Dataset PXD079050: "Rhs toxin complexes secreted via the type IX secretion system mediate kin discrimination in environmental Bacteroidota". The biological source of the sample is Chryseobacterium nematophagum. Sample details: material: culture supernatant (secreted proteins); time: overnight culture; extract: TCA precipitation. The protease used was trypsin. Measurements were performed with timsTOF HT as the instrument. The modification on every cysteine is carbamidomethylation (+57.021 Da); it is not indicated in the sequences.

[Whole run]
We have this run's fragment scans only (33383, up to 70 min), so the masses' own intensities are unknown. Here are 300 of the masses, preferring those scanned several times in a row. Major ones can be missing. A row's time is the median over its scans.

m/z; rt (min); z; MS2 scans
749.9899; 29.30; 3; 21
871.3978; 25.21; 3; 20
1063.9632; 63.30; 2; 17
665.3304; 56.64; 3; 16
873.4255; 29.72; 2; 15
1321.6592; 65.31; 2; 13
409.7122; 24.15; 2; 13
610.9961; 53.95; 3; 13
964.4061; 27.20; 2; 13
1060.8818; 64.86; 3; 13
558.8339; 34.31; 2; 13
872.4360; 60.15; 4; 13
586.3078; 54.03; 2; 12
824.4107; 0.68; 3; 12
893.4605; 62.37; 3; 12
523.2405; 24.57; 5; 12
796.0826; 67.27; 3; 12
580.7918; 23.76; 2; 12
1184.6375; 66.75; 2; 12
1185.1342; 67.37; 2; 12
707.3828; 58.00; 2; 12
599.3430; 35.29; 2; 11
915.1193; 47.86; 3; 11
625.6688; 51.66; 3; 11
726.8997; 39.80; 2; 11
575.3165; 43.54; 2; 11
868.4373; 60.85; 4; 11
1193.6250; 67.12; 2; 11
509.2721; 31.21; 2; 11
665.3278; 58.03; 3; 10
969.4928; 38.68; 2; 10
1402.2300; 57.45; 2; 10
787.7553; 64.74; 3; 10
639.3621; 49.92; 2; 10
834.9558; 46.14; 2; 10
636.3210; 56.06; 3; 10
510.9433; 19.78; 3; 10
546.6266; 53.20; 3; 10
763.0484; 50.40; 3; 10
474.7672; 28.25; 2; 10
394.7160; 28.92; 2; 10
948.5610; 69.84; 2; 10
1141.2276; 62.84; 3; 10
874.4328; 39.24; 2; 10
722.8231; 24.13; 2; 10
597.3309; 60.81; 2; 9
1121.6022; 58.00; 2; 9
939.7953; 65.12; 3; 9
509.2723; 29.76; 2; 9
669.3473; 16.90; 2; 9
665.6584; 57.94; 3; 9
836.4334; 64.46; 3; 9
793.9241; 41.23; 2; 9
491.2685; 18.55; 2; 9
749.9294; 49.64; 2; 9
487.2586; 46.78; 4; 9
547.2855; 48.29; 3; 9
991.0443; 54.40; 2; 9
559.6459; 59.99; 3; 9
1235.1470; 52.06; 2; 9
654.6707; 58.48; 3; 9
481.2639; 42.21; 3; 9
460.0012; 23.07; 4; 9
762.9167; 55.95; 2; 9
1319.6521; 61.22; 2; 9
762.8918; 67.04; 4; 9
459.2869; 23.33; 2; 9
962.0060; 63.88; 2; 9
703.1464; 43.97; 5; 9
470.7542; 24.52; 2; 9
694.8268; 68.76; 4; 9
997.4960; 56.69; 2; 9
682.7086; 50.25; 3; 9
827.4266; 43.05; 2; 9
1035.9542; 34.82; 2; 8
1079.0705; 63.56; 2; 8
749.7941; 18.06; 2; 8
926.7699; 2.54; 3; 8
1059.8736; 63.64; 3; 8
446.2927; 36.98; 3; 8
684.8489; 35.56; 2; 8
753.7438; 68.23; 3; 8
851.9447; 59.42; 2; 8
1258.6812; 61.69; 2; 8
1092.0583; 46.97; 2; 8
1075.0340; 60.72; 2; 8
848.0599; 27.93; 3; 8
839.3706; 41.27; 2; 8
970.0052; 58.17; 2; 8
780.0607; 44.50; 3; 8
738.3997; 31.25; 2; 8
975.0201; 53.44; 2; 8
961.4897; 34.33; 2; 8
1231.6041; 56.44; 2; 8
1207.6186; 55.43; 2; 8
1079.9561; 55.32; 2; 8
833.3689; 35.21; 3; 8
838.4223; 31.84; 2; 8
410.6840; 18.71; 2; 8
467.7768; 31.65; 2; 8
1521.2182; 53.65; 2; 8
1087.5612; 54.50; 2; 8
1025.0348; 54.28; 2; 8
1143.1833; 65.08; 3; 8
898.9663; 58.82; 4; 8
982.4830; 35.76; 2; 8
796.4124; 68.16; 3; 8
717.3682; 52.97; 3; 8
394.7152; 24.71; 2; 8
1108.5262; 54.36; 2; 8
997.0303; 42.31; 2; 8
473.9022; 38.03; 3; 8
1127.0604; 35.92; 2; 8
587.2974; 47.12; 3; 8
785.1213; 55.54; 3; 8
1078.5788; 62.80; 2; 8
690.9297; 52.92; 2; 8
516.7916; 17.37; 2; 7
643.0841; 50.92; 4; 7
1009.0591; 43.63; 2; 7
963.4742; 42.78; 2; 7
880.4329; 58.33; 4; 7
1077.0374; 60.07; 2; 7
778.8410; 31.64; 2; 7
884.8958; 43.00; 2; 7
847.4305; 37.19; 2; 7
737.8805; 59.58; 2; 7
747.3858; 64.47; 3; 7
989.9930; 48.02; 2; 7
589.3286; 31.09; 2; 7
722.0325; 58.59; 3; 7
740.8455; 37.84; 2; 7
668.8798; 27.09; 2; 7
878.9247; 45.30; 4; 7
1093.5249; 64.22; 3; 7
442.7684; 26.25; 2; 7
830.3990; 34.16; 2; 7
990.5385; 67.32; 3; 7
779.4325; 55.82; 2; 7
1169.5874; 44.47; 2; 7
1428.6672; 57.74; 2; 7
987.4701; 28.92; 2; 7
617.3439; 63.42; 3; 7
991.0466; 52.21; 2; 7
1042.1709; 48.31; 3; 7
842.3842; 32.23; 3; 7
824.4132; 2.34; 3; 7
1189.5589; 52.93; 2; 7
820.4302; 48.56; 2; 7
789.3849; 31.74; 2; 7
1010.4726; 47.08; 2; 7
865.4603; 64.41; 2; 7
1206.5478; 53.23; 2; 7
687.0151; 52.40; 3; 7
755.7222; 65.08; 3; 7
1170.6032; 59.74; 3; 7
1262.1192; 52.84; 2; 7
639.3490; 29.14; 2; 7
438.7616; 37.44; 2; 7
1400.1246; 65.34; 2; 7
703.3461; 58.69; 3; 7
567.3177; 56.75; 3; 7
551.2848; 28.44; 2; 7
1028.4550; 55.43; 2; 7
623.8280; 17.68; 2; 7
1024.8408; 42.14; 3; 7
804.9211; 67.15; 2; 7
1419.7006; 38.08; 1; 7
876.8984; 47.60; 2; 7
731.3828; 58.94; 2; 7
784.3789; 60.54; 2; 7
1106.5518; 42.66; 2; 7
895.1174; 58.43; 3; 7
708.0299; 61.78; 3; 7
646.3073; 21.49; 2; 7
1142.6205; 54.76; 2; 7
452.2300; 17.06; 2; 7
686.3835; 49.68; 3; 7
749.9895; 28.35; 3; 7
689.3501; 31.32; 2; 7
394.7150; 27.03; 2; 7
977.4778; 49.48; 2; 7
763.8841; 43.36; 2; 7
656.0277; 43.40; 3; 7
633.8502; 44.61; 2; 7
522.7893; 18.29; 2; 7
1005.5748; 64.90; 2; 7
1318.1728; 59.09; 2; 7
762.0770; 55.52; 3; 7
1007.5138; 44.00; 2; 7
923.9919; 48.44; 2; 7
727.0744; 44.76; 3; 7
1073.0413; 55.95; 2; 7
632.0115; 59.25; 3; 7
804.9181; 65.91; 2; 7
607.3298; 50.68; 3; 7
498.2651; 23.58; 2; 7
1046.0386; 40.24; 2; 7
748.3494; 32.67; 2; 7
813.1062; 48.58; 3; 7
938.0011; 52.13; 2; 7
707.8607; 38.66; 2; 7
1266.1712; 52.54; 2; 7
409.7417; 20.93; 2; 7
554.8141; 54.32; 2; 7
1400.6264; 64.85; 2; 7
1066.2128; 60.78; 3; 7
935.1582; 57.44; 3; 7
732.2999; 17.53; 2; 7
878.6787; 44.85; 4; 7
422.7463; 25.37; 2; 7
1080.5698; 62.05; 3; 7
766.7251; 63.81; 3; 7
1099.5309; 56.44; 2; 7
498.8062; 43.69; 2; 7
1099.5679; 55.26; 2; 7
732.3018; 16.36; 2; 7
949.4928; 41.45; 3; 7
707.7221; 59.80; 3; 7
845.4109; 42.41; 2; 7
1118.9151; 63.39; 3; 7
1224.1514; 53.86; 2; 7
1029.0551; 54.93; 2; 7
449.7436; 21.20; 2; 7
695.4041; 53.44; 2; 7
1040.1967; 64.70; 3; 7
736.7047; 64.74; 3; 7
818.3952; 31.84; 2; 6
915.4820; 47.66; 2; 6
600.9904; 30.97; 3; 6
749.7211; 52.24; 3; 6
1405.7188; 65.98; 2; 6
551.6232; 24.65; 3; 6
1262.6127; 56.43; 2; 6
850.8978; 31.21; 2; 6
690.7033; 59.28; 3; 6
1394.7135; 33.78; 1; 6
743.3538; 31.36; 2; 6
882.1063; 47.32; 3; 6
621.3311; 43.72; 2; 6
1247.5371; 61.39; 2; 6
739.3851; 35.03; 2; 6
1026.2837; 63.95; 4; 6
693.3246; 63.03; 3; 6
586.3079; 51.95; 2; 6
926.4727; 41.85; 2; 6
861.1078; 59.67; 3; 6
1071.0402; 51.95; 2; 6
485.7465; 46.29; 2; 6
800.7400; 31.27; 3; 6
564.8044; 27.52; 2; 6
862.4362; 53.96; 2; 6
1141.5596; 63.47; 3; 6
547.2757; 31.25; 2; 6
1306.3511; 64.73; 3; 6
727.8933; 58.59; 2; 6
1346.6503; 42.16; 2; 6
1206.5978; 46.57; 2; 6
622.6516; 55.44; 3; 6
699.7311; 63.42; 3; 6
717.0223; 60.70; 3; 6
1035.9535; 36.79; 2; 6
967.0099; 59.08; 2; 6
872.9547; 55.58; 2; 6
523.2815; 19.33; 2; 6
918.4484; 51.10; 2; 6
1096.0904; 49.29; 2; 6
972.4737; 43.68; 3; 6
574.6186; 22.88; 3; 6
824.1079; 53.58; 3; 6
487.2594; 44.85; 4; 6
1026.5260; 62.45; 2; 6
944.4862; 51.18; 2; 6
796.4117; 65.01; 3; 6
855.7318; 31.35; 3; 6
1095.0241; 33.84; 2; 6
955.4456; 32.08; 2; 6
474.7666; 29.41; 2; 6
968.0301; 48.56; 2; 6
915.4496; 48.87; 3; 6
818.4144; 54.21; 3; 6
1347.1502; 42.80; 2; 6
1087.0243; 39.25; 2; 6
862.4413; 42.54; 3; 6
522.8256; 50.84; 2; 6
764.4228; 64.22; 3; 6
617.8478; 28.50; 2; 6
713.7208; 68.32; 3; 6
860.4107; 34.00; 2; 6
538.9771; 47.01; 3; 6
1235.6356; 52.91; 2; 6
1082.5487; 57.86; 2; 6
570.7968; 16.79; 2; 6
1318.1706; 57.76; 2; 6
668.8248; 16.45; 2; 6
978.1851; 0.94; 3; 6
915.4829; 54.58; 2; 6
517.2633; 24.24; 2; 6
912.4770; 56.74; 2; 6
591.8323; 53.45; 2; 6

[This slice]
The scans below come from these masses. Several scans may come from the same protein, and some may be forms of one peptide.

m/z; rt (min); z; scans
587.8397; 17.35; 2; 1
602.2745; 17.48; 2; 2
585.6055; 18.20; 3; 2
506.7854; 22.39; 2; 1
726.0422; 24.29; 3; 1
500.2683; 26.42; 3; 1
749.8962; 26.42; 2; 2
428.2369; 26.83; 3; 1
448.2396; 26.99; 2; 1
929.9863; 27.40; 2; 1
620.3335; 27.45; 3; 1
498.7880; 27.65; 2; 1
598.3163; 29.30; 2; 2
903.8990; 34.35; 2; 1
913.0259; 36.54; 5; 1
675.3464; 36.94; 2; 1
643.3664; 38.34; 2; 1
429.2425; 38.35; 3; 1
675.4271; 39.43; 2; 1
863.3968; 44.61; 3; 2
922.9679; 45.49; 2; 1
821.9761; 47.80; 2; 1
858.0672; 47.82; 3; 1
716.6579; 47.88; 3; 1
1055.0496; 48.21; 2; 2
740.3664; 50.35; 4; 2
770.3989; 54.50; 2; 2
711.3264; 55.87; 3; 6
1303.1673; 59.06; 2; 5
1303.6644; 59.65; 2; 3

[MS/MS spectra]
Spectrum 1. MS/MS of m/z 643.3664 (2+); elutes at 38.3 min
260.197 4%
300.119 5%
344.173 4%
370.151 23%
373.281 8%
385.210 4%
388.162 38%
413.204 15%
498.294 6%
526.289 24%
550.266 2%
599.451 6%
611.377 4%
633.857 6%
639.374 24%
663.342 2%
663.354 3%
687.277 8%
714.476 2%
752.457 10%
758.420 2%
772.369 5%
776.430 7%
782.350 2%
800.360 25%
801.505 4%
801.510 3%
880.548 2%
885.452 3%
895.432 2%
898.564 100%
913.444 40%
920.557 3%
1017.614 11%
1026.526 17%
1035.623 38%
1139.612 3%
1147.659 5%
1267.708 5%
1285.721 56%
Interpretation: SYHPSDLIILK
P(correct): 99%
Also possible: none in contention
Source protein: Phosphoribosylpyrophosphate synthetase (D1632_01565, A0A3M7LGH6)
Interpreted peaks:
* 260.197 = y2
* 300.119 = internal PSD
* 370.151 = b3-18
* 373.281 = y3
* 388.162 = b3
* 413.204 = internal PSDL
* 526.289 = internal PSDLI
* 599.451 = y5
* 639.374 = internal PSDLII
* 687.277 = b6
* 714.476 = y6
* 772.369 = a7
* 782.350 = b7-18
* 800.360 = b7
* 801.510 = y7
* 880.548 = y8-18
* 885.452 = a8
* 895.432 = b8-18
* 898.564 = y8
* 913.444 = b8
* 1017.614 = y9-18
* 1026.526 = b9
* 1035.623 = y9
* 1139.612 = b10
* 1285.721 = p

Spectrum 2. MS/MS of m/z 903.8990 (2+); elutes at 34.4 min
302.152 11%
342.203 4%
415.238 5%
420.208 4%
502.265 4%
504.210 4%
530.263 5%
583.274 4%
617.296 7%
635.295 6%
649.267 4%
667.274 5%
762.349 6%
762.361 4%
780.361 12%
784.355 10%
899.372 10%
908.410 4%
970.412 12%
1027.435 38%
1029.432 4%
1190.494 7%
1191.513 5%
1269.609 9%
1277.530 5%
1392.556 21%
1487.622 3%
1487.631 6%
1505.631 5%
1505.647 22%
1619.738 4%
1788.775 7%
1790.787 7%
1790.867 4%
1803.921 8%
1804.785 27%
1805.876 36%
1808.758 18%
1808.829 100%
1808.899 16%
Interpretation: GMIIDSYGADSNYSGEK
P(correct): 99%
Also possible: none in contention
Source protein: Phosphoribosylpyrophosphate synthetase (D1632_01565, A0A3M7LGH6)
Interpreted peaks:
* 302.152 = b3
* 342.203 = internal IID
* 415.238 = b4
* 420.208 = y4
* 530.263 = b5
* 583.274 = y5
* 617.296 = b6
* 762.349 = b7-18
* 780.361 = b7
* 784.355 = y7
* 899.372 = y8
* 908.410 = b9
* 970.412 = y9
* 1027.435 = y10
* 1190.494 = y11
* 1277.530 = y12
* 1392.556 = y13
* 1487.631 = y14-18
* 1505.647 = y14

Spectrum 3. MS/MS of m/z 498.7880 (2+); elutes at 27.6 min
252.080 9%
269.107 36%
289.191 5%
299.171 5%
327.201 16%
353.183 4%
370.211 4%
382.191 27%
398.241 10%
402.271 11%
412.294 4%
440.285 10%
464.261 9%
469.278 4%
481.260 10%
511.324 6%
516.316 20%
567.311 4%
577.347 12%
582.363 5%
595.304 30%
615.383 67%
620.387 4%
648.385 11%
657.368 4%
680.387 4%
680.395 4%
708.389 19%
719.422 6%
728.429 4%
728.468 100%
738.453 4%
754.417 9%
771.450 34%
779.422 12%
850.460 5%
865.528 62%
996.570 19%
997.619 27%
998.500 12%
Interpretation: MHIVNLAAK
P(correct): 99%
Also possible: none in contention
Source protein: Peptidase T (pepT, A0A3M7LH45)
Interpreted peaks:
* 269.107 = b2
* 289.191 = y3
* 299.171 = internal NLA
* 327.201 = internal IVN
* 370.211 = internal NLAA
* 382.191 = b3
* 398.241 = internal VNLA
* 402.271 = y4
* 440.285 = internal IVNL
* 464.261 = internal HIVN
* 481.260 = b4
* 516.316 = y5
* 567.311 = a5
* 595.304 = b5
* 615.383 = y6
* 680.395 = a6
* 708.389 = b6
* 728.468 = y7
* 779.422 = b7
* 850.460 = b8
* 865.528 = y8
* 996.570 = p

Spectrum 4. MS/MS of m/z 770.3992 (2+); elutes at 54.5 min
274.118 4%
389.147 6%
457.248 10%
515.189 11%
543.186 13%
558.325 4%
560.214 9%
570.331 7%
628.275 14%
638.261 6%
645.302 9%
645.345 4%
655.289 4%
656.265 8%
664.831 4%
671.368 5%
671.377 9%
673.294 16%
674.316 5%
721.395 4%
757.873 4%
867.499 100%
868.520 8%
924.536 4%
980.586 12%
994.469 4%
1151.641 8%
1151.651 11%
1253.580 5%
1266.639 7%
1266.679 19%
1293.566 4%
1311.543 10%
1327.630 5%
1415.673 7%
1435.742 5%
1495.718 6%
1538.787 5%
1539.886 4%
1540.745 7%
Interpretation: SWDGNIPVTLFYK
P(correct): 99%
Also possible: none in contention
Source protein: TlpA family protein disulfide reductase (D1632_02505, A0A3M7LFJ3)
Interpreted peaks:
* 274.118 = b2
* 389.147 = b3
* 457.248 = y3
* 543.186 = b5-17
* 560.214 = b5
* 570.331 = y4
* 645.302 = a6
* 655.289 = b6-18
* 656.265 = b6-17
* 671.377 = y5
* 673.294 = b6
* 721.395 = internal PVTLFY
* 867.499 = y7
* 980.586 = y8
* 1151.651 = y10
* 1266.679 = y11
* 1435.742 = y12-17

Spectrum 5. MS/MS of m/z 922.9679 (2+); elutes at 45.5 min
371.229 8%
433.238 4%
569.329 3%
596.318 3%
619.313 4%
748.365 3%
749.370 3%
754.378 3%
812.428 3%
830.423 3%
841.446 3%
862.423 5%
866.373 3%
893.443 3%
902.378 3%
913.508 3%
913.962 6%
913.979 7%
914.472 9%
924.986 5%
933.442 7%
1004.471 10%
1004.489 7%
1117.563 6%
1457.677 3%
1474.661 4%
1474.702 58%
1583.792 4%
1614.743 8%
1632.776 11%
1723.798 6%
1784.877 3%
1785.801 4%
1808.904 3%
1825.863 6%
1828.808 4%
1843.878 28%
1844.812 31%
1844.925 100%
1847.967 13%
Interpretation: LVGTPEMLAANEWTANK
P(correct): 99%
Also possible: none in contention
Source protein: Carboxypeptidase Q (D1632_12425, A0A3M7L6Q3)
Interpreted peaks:
* 371.229 = b4
* 433.238 = y4
* 619.313 = y5
* 748.365 = y6
* 841.446 = b8
* 913.962 = p-18(2+)
* 914.472 = p-18(2+) 13C
* 933.442 = y8
* 1004.471 = y9
* 1117.563 = y10
* 1457.677 = y13-17
* 1474.702 = y13
* 1614.743 = y15-18
* 1632.776 = y15
* 1844.925 = p

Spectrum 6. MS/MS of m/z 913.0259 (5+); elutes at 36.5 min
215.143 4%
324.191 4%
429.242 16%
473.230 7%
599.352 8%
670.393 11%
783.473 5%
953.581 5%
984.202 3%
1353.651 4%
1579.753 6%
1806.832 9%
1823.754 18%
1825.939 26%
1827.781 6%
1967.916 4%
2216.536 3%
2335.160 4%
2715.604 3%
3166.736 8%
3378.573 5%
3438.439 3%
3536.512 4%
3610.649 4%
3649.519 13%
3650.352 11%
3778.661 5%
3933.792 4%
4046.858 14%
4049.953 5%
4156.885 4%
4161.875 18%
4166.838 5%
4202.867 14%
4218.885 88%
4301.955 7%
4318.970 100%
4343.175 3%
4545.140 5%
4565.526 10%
Interpretation: unknown

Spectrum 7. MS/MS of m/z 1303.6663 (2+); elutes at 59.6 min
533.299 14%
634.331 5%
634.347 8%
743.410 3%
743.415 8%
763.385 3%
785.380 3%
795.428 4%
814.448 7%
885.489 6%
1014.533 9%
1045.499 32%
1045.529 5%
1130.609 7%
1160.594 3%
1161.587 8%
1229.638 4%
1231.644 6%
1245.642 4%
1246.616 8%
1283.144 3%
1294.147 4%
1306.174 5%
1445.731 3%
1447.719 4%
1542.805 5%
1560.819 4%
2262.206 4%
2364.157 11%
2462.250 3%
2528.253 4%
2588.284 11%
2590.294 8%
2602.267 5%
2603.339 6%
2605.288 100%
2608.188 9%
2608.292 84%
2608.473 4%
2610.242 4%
Interpretation: MVNATLLAAEFAQSLPANETPSTTK at M+1
P(correct): 75%
Also possible: MVNATLLAAEFAQSLPAN(+0.98)ETPSTTK (prob. 10%)
Source protein: Peptidase T (pepT, A0A3M7LH45)
Interpreted peaks (best match):
* 533.299 = y5
* 634.347 = y6
* 743.410 = b7
* 763.385 = y7
* 814.448 = b8
* 885.489 = b9
* 1014.533 = b10
* 1045.529 = y10
* 1161.587 = b11
* 1245.642 = y12
* 1294.147 = p-18(2+)
* 1447.719 = b14
* 1542.805 = b15-18
* 1560.819 = b15

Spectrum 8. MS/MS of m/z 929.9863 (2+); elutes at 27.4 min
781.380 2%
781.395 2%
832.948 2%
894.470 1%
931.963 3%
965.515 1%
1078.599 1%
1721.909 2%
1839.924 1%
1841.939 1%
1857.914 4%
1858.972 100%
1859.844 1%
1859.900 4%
Interpretation: HGKETIDLEIKEQYR
P(correct): 90%
Also possible: none in contention
Source protein: Peptidase T (pepT, A0A3M7LH45)
Interpreted peaks:
* 781.380 = b7
* 832.948 = y13(2+)
* 894.470 = b8
* 965.515 = y7
* 1078.599 = y8
* 1721.909 = y14
* 1858.972 = p

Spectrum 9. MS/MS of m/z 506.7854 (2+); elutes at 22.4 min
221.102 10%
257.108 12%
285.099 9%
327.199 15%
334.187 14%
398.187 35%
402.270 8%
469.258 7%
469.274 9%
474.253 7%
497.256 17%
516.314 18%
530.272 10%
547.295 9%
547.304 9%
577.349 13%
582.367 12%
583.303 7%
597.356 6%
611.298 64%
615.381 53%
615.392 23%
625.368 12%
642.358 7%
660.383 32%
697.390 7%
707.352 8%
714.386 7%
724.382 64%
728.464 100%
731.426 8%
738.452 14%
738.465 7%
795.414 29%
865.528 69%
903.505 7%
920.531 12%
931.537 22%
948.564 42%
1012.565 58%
Relative to scan 3, the neutral mass is about 15.99 Da heavier. The peaks in common include scan 3's y4, y5, y6, y7 and y8. Shifted by that mass: scan 3's b2 to 285.099, b3 to 398.187, b4 to 497.256, b5 to 611.298, b6 to 724.382.
Interpretation: M(+15.99)HIVNLAAK
P(correct): 99%
Also possible: none in contention
Source protein: Peptidase T (pepT, A0A3M7LH45)
Interpreted peaks:
* 221.102 = b2-64
* 257.108 = a2
* 285.099 = b2
* 334.187 = b3-64
* 398.187 = b3
* 402.270 = y4
* 469.258 = a4
* 497.256 = b4
* 516.314 = y5
* 547.295 = b5-64
* 583.303 = a5
* 611.298 = b5
* 615.381 = y6
* 660.383 = b6-64
* 707.352 = b6-17
* 724.382 = b6
* 728.464 = y7
* 795.414 = b7
* 865.528 = y8
* 1012.565 = p

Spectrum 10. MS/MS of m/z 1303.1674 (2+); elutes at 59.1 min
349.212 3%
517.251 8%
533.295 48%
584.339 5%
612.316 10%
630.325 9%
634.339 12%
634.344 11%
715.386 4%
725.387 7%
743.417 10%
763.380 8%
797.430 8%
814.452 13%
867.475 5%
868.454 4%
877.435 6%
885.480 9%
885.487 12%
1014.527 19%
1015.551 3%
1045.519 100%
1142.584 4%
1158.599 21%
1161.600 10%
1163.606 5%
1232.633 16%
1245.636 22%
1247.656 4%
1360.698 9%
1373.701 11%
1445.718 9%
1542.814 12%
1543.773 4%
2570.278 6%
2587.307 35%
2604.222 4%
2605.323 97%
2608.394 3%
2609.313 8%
Interpretation: MVNATLLAAEFAQSLPANETPSTTK
P(correct): 99%
Also possible: none in contention
Source protein: Peptidase T (pepT, A0A3M7LH45)
Interpreted peaks:
* 349.212 = y3
* 517.251 = b5
* 533.295 = y5
* 612.316 = b6-18
* 630.325 = b6
* 634.339 = y6
* 743.417 = b7
* 763.380 = y7
* 797.430 = b8-17
* 814.452 = b8
* 867.475 = b9-18
* 868.454 = b9-17
* 877.435 = y8
* 885.487 = b9
* 1014.527 = b10
* 1045.519 = y10
* 1158.599 = y11
* 1161.600 = b11
* 1232.633 = b12
* 1245.636 = y12
* 1360.698 = b13
* 1373.701 = y13
* 1542.814 = b15-18
* 1543.773 = b15-17
* 2605.323 = p

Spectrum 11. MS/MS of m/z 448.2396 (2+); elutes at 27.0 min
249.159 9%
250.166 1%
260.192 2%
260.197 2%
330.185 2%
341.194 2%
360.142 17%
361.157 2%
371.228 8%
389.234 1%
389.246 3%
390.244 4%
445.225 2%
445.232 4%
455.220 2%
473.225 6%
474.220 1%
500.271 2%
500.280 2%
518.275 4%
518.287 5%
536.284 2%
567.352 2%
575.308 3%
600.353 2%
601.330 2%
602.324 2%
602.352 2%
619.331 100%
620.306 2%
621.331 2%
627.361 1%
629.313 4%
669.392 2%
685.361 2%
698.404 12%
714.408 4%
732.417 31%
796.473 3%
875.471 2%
Interpretation: YITEELK
P(correct): 90%
Also possible: none in contention
Source protein: Peptidase T (pepT, A0A3M7LH45)
Interpreted peaks:
* 249.159 = a2
* 260.197 = y2
* 360.142 = internal TEE
* 371.228 = y3-18
* 389.234 = y3
* 473.225 = internal ITEE
* 500.271 = y4-18
* 518.287 = y4
* 601.330 = y5-18
* 619.331 = y5
* 714.408 = y6-18
* 732.417 = y6

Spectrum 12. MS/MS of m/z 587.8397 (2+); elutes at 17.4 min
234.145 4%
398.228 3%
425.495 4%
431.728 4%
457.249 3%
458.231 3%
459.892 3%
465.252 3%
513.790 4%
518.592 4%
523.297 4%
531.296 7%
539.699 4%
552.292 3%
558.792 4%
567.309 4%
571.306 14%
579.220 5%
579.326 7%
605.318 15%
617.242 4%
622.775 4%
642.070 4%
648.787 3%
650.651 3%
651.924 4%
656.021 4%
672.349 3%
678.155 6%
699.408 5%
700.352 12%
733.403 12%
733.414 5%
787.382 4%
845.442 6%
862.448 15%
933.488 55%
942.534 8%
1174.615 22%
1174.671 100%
Interpretation: LKAEKELESK
P(correct): 99%
Also possible: none in contention
Source protein: Carboxypeptidase Q (D1632_12425, A0A3M7L6Q3)
Interpreted peaks:
* 234.145 = y2
* 398.228 = b7-17(2+)
* 431.728 = y7(2+)
* 531.296 = y9(2+)
* 579.326 = p-17(2+)
* 605.318 = y5
* 699.408 = b6
* 733.414 = y6
* 845.442 = y7-17
* 862.448 = y7
* 933.488 = y8
* 1174.671 = p

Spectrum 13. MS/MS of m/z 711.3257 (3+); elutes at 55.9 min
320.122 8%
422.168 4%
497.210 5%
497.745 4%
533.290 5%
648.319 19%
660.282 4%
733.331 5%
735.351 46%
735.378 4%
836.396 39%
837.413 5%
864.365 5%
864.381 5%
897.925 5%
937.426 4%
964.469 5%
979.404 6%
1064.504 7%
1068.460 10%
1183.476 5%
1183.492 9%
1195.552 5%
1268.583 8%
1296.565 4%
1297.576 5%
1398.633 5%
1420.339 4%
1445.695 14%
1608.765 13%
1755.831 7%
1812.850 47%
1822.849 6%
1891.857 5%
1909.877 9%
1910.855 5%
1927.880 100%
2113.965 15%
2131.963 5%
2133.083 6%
Interpretation: GFDGFYHLMDLTSDVSEAK
P(correct): 99%
Also possible: none in contention
Source protein: Peptidase T (pepT, A0A3M7LH45)
Interpreted peaks:
* 320.122 = b3
* 533.290 = y5
* 648.319 = y6
* 735.351 = y7
* 836.396 = y8
* 897.925 = y16-18(2+)
* 937.426 = b8
* 1064.504 = y10
* 1068.460 = b9
* 1183.492 = b10
* 1195.552 = y11
* 1268.583 = a11
* 1296.565 = b11
* 1297.576 = b11 13C
* 1445.695 = y13
* 1608.765 = y14
* 1755.831 = y15
* 1812.850 = y16
* 1909.877 = y17-18
* 1910.855 = y17-17
* 1927.880 = y17
* 2131.963 = p

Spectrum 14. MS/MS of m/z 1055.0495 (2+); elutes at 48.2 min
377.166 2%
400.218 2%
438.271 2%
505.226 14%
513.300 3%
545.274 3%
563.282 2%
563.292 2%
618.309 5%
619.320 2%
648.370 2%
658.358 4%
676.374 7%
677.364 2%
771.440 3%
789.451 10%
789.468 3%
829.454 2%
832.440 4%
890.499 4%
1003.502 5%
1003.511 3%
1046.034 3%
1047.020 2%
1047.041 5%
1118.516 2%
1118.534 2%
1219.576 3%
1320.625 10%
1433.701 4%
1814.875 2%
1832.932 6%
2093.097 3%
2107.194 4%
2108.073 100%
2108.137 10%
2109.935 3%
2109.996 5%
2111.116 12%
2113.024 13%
Interpretation: YIGQTLITTDGNTLLGADDK
P(correct): 99%
Also possible: none in contention
Source protein: Peptidase T (pepT, A0A3M7LH45)
Interpreted peaks:
* 377.166 = y3
* 400.218 = internal IGQT
* 505.226 = y5
* 545.274 = b5-18
* 563.282 = b5
* 618.309 = y6
* 648.370 = a6
* 658.358 = b6-18
* 676.374 = b6
* 771.440 = b7-18
* 789.451 = b7
* 832.440 = y8
* 890.499 = b8
* 1003.502 = y10
* 1046.034 = p-18(2+)
* 1118.534 = y11
* 1219.576 = y12
* 1320.625 = y13
* 1433.701 = y14
* 1832.932 = y18

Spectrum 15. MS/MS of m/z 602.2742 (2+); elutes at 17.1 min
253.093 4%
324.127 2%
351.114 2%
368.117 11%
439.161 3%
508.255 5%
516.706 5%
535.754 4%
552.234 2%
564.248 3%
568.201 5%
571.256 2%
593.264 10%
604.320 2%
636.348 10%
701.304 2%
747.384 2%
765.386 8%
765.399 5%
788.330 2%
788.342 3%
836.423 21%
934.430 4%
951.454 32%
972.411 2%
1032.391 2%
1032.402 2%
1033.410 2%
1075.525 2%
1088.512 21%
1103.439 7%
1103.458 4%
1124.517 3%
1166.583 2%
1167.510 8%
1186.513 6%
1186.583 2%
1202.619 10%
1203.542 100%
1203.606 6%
Interpretation: DHDAEKFEGR
P(correct): 99%
Also possible: none in contention
Source protein: Peptidase T (pepT, A0A3M7LH45)
Interpreted peaks:
* 253.093 = b2
* 368.117 = b3
* 439.161 = b4
* 508.255 = y4
* 535.754 = y9-18(2+)
* 568.201 = b5
* 593.264 = p-18(2+)
* 636.348 = y5
* 747.384 = y6-18
* 765.386 = y6
* 836.423 = y7
* 934.430 = y8-17
* 951.454 = y8
* 972.411 = b8
* 1088.512 = y9
* 1203.542 = p

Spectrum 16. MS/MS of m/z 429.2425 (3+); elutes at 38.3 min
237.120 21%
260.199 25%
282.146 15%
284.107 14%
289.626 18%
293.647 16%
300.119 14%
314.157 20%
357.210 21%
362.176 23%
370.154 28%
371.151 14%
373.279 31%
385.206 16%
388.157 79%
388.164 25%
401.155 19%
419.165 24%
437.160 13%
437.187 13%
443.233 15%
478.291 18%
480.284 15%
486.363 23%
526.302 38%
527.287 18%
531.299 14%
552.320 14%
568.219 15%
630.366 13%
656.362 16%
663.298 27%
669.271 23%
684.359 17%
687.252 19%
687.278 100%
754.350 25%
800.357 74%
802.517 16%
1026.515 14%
Same neutral mass as scan 1, in a different charge state and at about the same time. Shared peaks include scan 1's b3, b6, b7, b9, y2 and y3.
Interpretation: SYHPSDLIILK
P(correct): 98%
Also possible: none in contention
Source protein: Phosphoribosylpyrophosphate synthetase (D1632_01565, A0A3M7LGH6)
Interpreted peaks:
* 260.199 = y2
* 300.119 = internal PSD
* 370.154 = b3-18
* 373.279 = y3
* 388.164 = b3
* 486.363 = y4
* 669.271 = b6-18
* 687.278 = b6
* 800.357 = b7
* 1026.515 = b9

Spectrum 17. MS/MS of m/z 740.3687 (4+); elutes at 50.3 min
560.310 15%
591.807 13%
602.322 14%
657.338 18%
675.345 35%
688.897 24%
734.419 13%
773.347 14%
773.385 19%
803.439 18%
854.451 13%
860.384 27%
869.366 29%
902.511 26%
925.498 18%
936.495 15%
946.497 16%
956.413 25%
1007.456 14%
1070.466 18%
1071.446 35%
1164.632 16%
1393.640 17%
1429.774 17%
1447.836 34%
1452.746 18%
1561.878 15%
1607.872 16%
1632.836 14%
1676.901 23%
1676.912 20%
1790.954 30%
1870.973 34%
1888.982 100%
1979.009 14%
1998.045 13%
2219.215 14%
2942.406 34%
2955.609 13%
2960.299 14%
Interpretation: TYRFEGDSNPDDNAVLYVVKDTLGNR
P(correct): 90%
Also possible: none in contention
Source protein: Phosphoribosylpyrophosphate synthetase (D1632_01565, A0A3M7LGH6)
Interpreted peaks:
* 560.310 = y5
* 657.338 = y6-18
* 675.345 = y6
* 688.897 = y12(2+)
* 803.439 = y7
* 869.366 = b7
* 902.511 = y8
* 936.495 = y17-17(2+)
* 956.413 = b8
* 1070.466 = b9
* 1164.632 = y10
* 1447.836 = y13
* 1561.878 = y14
* 1676.901 = y15
* 1870.973 = y17-18
* 1888.982 = y17

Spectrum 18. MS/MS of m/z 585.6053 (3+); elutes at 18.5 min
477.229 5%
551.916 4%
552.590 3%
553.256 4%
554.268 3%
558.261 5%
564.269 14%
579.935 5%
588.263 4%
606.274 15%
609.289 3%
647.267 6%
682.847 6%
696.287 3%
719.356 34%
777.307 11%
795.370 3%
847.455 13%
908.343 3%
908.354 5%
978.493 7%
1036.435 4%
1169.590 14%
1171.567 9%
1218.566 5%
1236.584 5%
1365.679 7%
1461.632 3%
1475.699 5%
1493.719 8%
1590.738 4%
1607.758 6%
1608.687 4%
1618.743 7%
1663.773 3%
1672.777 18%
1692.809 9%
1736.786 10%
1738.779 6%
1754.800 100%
Interpretation: M(+15.99)NEKEEMKLENSEK
P(correct): 99%
Also possible: none in contention
Source protein: Phosphoribosylpyrophosphate synthetase (D1632_01565, A0A3M7LGH6)
Interpreted peaks:
* 477.229 = y4
* 554.268 = y9(2+)
* 564.269 = p-64(3+)
* 579.935 = p-17(3+)
* 588.263 = y5-18
* 606.274 = y5
* 682.847 = y11(2+)
* 719.356 = y6
* 777.307 = b6
* 795.370 = y13-18(2+)
* 847.455 = y7
* 908.354 = b7
* 978.493 = y8
* 1036.435 = b8
* 1218.566 = y10-18
* 1236.584 = y10
* 1461.632 = b12-18
* 1475.699 = y12-18
* 1493.719 = y12
* 1590.738 = y13-17
* 1607.758 = y13
* 1608.687 = b13
* 1754.800 = p

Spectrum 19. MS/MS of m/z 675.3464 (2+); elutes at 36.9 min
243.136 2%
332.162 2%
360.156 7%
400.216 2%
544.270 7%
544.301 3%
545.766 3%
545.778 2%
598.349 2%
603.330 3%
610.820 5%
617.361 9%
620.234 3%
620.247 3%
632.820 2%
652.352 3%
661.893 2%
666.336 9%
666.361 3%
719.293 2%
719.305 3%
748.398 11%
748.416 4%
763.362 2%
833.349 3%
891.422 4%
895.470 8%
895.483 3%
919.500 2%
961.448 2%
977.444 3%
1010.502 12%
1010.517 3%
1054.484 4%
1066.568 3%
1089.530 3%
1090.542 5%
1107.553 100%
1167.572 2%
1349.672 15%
Interpretation: ELPDFMEVNKK
P(correct): 99%
Also possible: none in contention
Source protein: TlpA family protein disulfide reductase (D1632_02505, A0A3M7LFJ3)
Interpreted peaks:
* 243.136 = b2
* 360.156 = internal PDF
* 545.766 = y9-17(2+)
* 610.820 = y10(2+)
* 617.361 = y5
* 666.336 = p-18(2+)
* 719.305 = internal PDFMEV
* 748.398 = y6
* 895.470 = y7
* 961.448 = b8
* 1010.502 = y8
* 1089.530 = y9-18
* 1090.542 = y9-17
* 1107.553 = y9
* 1349.672 = p

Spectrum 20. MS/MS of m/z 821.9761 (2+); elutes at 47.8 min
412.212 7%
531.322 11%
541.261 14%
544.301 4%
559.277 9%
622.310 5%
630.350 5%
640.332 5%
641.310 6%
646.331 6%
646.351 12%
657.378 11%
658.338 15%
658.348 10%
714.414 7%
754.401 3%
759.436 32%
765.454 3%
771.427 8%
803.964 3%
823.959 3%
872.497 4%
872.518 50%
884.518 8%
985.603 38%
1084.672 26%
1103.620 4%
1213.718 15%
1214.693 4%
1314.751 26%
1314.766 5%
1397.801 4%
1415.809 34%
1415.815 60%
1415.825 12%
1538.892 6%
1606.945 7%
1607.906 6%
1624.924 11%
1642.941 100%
Interpretation: NITTEVLLLDDIKR
P(correct): 99%
Also possible: none in contention
Source protein: TlpA family protein disulfide reductase (D1632_02505, A0A3M7LFJ3)
Interpreted peaks:
* 412.212 = b4-18
* 531.322 = y4
* 541.261 = b5-18
* 559.277 = b5
* 640.332 = b6-18
* 641.310 = b6-17
* 646.351 = y5
* 658.338 = b6
* 754.401 = b7-17
* 759.436 = y6
* 771.427 = b7
* 872.518 = y7
* 884.518 = b8
* 985.603 = y8
* 1084.672 = y9
* 1213.718 = y10
* 1314.766 = y11
* 1397.801 = y12-18
* 1415.809 = y12
* 1642.941 = p

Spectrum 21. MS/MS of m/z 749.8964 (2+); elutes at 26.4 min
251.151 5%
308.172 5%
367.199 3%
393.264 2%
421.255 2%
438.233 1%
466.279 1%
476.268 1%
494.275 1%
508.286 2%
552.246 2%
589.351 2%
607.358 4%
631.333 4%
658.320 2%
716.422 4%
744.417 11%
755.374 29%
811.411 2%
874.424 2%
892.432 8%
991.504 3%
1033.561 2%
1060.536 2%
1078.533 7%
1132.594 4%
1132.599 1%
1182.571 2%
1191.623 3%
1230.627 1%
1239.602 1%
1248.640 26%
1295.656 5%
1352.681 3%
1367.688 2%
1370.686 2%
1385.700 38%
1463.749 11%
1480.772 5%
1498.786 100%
Interpretation: IHGLSVHPGYAYGK
P(correct): 99%
Also possible: none in contention
Source protein: Peptidase T (pepT, A0A3M7LH45)
Interpreted peaks:
* 251.151 = b2
* 308.172 = b3
* 367.199 = y3
* 393.264 = a4
* 421.255 = b4
* 438.233 = y4
* 508.286 = b5
* 552.246 = internal PGYAY
* 589.351 = b6-18
* 607.358 = b6
* 658.320 = y6
* 716.422 = a7
* 744.417 = b7
* 755.374 = y7
* 892.432 = y8
* 991.504 = y9
* 1078.533 = y10
* 1132.594 = b11
* 1191.623 = y11
* 1230.627 = y12-18
* 1248.640 = y12
* 1295.656 = b12
* 1352.681 = b13
* 1367.688 = y13-18
* 1385.700 = y13
* 1498.786 = p

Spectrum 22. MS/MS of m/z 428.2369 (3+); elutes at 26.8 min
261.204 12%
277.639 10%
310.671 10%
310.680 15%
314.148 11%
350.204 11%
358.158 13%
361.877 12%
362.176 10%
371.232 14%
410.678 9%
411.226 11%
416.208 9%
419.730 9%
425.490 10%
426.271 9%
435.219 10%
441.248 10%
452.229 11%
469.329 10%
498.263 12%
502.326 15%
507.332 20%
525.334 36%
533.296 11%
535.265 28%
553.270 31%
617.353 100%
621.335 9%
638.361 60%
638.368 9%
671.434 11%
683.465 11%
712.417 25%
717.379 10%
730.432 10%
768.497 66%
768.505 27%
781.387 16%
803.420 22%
Interpretation: HGKETIDLEIK
P(correct): 90%
Also possible: none in contention
Source protein: Peptidase T (pepT, A0A3M7LH45)
Interpreted peaks:
* 371.232 = y3-18
* 452.229 = b4
* 502.326 = y4
* 535.265 = b5-18
* 553.270 = b5
* 617.353 = y5
* 712.417 = y6-18
* 730.432 = y6
* 781.387 = b7

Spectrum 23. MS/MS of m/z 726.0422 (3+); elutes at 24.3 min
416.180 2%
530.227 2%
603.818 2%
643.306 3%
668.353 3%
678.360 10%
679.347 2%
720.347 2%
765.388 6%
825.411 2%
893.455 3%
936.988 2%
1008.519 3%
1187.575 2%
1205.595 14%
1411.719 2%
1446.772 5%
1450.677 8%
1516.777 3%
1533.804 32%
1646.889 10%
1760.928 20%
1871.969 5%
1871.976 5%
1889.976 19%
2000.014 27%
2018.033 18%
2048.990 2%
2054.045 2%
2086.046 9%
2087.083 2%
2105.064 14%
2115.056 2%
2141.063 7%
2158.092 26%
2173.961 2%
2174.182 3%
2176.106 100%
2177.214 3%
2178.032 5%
Interpretation: ASQENISLKPTNQSPYDRK
P(correct): 99%
Also possible: none in contention
Source protein: HTH psq-type domain-containing protein (D1632_06825, A0A3M7LBI6)
Interpreted peaks:
* 416.180 = b4
* 530.227 = b5
* 643.306 = b6
* 678.360 = y5
* 765.388 = y6
* 825.411 = b8-18
* 893.455 = y7
* 1187.575 = y10-18
* 1205.595 = y10
* 1411.719 = b13
* 1446.772 = y12
* 1516.777 = y13-17
* 1533.804 = y13
* 1646.889 = y14
* 1760.928 = y15
* 1871.969 = y16-18
* 1889.976 = y16
* 2000.014 = y17-18
* 2018.033 = y17
* 2105.064 = y18
* 2176.106 = p

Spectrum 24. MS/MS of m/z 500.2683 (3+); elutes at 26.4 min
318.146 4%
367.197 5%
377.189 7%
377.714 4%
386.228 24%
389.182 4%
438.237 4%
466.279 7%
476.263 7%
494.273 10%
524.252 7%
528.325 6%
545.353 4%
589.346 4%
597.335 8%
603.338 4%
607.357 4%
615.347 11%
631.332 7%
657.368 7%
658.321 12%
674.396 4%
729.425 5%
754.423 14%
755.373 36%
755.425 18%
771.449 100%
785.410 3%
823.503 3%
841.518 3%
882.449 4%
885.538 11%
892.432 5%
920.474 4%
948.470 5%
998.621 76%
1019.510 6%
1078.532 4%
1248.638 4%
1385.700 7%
Same neutral mass as scan 21, at another charge and at about the same time. Shared peaks include that scan's y3, y4, y6, y7, y8, y10, y12 and y13.
Interpretation: IHGLSVHPGYAYGK
P(correct): 99%
Also possible: none in contention
Source protein: Peptidase T (pepT, A0A3M7LH45)
Interpreted peaks:
* 367.197 = y3
* 438.237 = y4
* 589.346 = b6-18
* 607.357 = b6
* 658.321 = y6
* 755.373 = y7
* 892.432 = y8
* 1078.532 = y10
* 1248.638 = y12
* 1385.700 = y13

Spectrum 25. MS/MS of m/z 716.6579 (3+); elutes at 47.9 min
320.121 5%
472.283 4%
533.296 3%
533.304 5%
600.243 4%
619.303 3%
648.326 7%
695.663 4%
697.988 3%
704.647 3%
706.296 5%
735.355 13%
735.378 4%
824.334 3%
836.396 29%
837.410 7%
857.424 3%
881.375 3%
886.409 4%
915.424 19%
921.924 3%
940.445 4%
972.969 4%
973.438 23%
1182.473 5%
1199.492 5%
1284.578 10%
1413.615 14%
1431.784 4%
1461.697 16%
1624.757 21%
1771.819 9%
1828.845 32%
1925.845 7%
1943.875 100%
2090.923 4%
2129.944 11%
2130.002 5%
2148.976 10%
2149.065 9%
Compared with scan 13, this peptide measures about 16.00 Da heavier. The peaks in common include scan 13's b3, y5, y6, y7 and y8. Moved by the same mass: that scan's b10 to 1199.492, y13 to 1461.697, y14 to 1624.757, y15 to 1771.819, y16 to 1828.845.
Interpretation: GFDGFYHLM(+15.99)DLTSDVSEAK
P(correct): 99%
Also possible: none in contention
Source protein: Peptidase T (pepT, A0A3M7LH45)
Interpreted peaks:
* 320.121 = b3
* 533.296 = y5
* 600.243 = b10(2+)
* 648.326 = y6
* 735.355 = y7
* 824.334 = b7
* 836.396 = y8
* 886.409 = y15(2+)
* 1199.492 = b10
* 1413.615 = b12
* 1461.697 = y13
* 1624.757 = y14
* 1771.819 = y15
* 1828.845 = y16
* 1925.845 = y17-18
* 1943.875 = y17
* 2090.923 = y18

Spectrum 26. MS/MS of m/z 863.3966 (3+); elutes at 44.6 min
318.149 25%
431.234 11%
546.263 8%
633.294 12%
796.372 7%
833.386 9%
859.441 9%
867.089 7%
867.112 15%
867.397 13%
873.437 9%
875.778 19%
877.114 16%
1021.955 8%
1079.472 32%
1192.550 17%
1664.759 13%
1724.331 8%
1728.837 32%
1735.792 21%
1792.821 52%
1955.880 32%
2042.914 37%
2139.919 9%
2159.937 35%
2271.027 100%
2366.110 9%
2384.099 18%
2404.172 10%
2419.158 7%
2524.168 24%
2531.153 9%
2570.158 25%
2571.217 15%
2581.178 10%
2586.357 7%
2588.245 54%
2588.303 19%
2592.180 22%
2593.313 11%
Interpretation: GM(+15.99)IIDSYGADSNYSGEKFDSFLR
P(correct): 90%
Also possible: none in contention
Source protein: Phosphoribosylpyrophosphate synthetase (D1632_01565, A0A3M7LGH6)
Interpreted peaks:
* 318.149 = b3
* 431.234 = b4
* 546.263 = b5
* 633.294 = b6
* 1021.955 = y18(2+)
* 1079.472 = y19(2+)
* 1192.550 = y21(2+)
* 1664.759 = y14
* 1735.792 = y15
* 1792.821 = y16
* 1955.880 = y17
* 2042.914 = y18
* 2139.919 = y19-18
* 2271.027 = y20
* 2366.110 = y21-18
* 2384.099 = y21
* 2531.153 = y22

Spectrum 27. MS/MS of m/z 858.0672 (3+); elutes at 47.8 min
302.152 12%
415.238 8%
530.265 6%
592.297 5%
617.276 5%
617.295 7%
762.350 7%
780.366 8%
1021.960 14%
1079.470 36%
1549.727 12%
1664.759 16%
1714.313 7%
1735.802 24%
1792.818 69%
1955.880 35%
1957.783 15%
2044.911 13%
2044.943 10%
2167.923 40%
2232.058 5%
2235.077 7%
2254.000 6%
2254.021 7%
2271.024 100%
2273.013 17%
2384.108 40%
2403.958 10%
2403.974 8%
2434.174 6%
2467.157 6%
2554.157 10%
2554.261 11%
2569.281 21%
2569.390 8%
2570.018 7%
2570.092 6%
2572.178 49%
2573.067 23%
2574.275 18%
Compared with scan 26, this peptide measures about 15.99 Da lighter. The peaks in common include that scan's y14, y15, y16, y17, y18(2+), y19(2+), y20 and y21. Moved by the same mass: scan 26's b3 to 302.152, b4 to 415.238, b5 to 530.265, b6 to 617.295.
Interpretation: GMIIDSYGADSNYSGEKFDSFLR
P(correct): 90%
Also possible: none in contention
Source protein: Phosphoribosylpyrophosphate synthetase (D1632_01565, A0A3M7LGH6)
Interpreted peaks:
* 302.152 = b3
* 415.238 = b4
* 530.265 = b5
* 617.295 = b6
* 762.350 = b7-18
* 780.366 = b7
* 1021.960 = y18(2+)
* 1079.470 = y19(2+)
* 1549.727 = y13
* 1664.759 = y14
* 1735.802 = y15
* 1792.818 = y16
* 1955.880 = y17
* 2254.000 = y20-17
* 2271.024 = y20
* 2384.108 = y21
* 2572.178 = p

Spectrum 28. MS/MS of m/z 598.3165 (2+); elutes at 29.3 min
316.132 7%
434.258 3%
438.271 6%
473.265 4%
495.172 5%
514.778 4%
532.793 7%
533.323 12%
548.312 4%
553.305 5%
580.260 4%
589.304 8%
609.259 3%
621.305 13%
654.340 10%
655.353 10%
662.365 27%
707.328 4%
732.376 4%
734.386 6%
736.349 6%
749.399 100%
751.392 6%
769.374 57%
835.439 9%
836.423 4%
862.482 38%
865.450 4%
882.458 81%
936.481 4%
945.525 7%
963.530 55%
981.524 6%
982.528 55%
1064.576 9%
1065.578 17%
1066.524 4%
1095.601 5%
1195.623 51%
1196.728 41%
Interpretation: MTTLSEVMRK
P(correct): 99%
Also possible: none in contention
Source protein: Phosphoribosylpyrophosphate synthetase (D1632_01565, A0A3M7LGH6)
Interpreted peaks:
* 316.132 = b3-18
* 434.258 = y3
* 473.265 = y8-18(2+)
* 532.793 = y9(2+)
* 533.323 = y4
* 589.304 = p-18(2+)
* 662.365 = y5
* 732.376 = y6-17
* 749.399 = y6
* 862.482 = y7
* 945.525 = y8-18
* 963.530 = y8
* 1064.576 = y9
* 1195.623 = p

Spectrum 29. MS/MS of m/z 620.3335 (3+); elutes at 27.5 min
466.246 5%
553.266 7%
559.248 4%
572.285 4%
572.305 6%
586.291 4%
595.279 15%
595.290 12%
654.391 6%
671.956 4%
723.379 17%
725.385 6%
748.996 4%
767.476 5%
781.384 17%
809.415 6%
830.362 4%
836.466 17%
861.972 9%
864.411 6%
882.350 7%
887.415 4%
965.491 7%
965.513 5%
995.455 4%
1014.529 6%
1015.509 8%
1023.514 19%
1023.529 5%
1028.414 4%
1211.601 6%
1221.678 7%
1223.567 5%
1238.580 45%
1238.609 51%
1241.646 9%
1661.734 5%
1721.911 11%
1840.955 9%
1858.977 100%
The same neutral mass as scan 8, at another charge and at about the same time. Recurring here: that scan's b7, y7 and y14.
Interpretation: HGKETIDLEIKEQYR
P(correct): 99%
Also possible: none in contention
Source protein: Peptidase T (pepT, A0A3M7LH45)
Interpreted peaks:
* 466.246 = y3
* 553.266 = b5
* 595.279 = y4
* 723.379 = y5
* 781.384 = b7
* 836.466 = y6
* 965.513 = y7
* 1023.514 = b9
* 1721.911 = y14
* 1858.977 = p

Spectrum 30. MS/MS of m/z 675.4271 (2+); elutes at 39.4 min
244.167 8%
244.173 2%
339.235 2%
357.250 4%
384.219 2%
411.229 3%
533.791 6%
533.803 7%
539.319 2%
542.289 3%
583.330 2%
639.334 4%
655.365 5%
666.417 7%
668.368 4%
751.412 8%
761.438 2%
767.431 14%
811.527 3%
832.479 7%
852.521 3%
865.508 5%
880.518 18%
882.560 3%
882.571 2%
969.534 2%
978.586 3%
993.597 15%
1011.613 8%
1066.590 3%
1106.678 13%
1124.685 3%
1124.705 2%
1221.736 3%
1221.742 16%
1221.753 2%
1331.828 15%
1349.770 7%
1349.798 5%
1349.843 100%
Interpretation: KPIEAEVIILPK
P(correct): 99%
Also possible: none in contention
Source protein: Carboxypeptidase Q (D1632_12425, A0A3M7L6Q3)
Interpreted peaks:
* 244.167 = y2
* 339.235 = b3
* 357.250 = y3
* 384.219 = b7(2+)
* 539.319 = b5
* 639.334 = internal PIEAEV
* 666.417 = p-18(2+)
* 668.368 = b6
* 767.431 = b7
* 811.527 = y7
* 852.521 = a8
* 880.518 = b8
* 882.571 = y8
* 993.597 = b9
* 1011.613 = y9
* 1106.678 = b10
* 1124.685 = y10
* 1221.742 = y11
* 1349.843 = p

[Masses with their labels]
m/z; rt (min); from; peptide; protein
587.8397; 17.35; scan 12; LKAEKELESK; Carboxypeptidase Q (A0A3M7L6Q3)
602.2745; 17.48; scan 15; DHDAEKFEGR; pepT
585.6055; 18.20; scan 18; M(+15.99)NEKEEMKLENSEK; Phosphoribosylpyrophosphate synthetase (A0A3M7LGH6)
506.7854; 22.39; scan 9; M(+15.99)HIVNLAAK; pepT
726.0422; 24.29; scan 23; ASQENISLKPTNQSPYDRK; HTH psq-type domain-containing protein (A0A3M7LBI6)
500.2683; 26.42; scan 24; IHGLSVHPGYAYGK; pepT
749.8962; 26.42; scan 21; IHGLSVHPGYAYGK; pepT
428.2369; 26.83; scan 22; HGKETIDLEIK; pepT
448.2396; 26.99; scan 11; YITEELK; pepT
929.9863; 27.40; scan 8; HGKETIDLEIKEQYR; pepT
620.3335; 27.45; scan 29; HGKETIDLEIKEQYR; pepT
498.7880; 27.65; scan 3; MHIVNLAAK; pepT
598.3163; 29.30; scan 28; MTTLSEVMRK; Phosphoribosylpyrophosphate synthetase (A0A3M7LGH6)
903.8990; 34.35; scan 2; GMIIDSYGADSNYSGEK; Phosphoribosylpyrophosphate synthetase (A0A3M7LGH6)
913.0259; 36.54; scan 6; no label; -
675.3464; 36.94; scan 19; ELPDFMEVNKK; TlpA family protein disulfide reductase (A0A3M7LFJ3)
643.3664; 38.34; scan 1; SYHPSDLIILK; Phosphoribosylpyrophosphate synthetase (A0A3M7LGH6)
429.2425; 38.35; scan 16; SYHPSDLIILK; Phosphoribosylpyrophosphate synthetase (A0A3M7LGH6)
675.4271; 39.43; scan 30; KPIEAEVIILPK; Carboxypeptidase Q (A0A3M7L6Q3)
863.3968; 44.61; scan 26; GM(+15.99)IIDSYGADSNYSGEKFDSFLR; Phosphoribosylpyrophosphate synthetase (A0A3M7LGH6)
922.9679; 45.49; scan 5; LVGTPEMLAANEWTANK; Carboxypeptidase Q (A0A3M7L6Q3)
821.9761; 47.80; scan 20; NITTEVLLLDDIKR; TlpA family protein disulfide reductase (A0A3M7LFJ3)
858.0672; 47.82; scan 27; GMIIDSYGADSNYSGEKFDSFLR; Phosphoribosylpyrophosphate synthetase (A0A3M7LGH6)
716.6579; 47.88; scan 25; GFDGFYHLM(+15.99)DLTSDVSEAK; pepT
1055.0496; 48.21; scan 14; YIGQTLITTDGNTLLGADDK; pepT
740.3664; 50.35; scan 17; TYRFEGDSNPDDNAVLYVVKDTLGNR; Phosphoribosylpyrophosphate synthetase (A0A3M7LGH6)
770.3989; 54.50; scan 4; SWDGNIPVTLFYK; TlpA family protein disulfide reductase (A0A3M7LFJ3)
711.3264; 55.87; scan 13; GFDGFYHLMDLTSDVSEAK; pepT
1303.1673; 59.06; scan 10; MVNATLLAAEFAQSLPANETPSTTK; pepT
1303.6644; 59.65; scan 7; MVNATLLAAEFAQSLPANETPSTTK at M+1 (uncertain); pepT

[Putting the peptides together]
- Scans 1, 2, 16, 17, 18, 26, 27 and 28: 6 peptides of Phosphoribosylpyrophosphate synthetase (D1632_01565, A0A3M7LGH6). These scans cover residues 10-19 and 31-104 of its 116 residues.
- Scans 3, 7, 8, 9, 10, 11, 13, 14, 15, 21, 22, 24, 25 and 29: 9 peptides of Peptidase T (pepT, A0A3M7LH45). These scans cover residues 47-53, 135-154, 230-287, 294-303, 318-332 and 342-350 of its 415 residues.
- Scans 4, 19 and 20: 3 peptides of TlpA family protein disulfide reductase (D1632_02505, A0A3M7LFJ3). These scans cover residues 59-69, 100-113 and 124-136 of its 161 residues.
- Scans 5, 12 and 30: 3 peptides of Carboxypeptidase Q (D1632_12425, A0A3M7L6Q3). These scans cover residues 63-79, 128-139 and 185-194 of its 523 residues.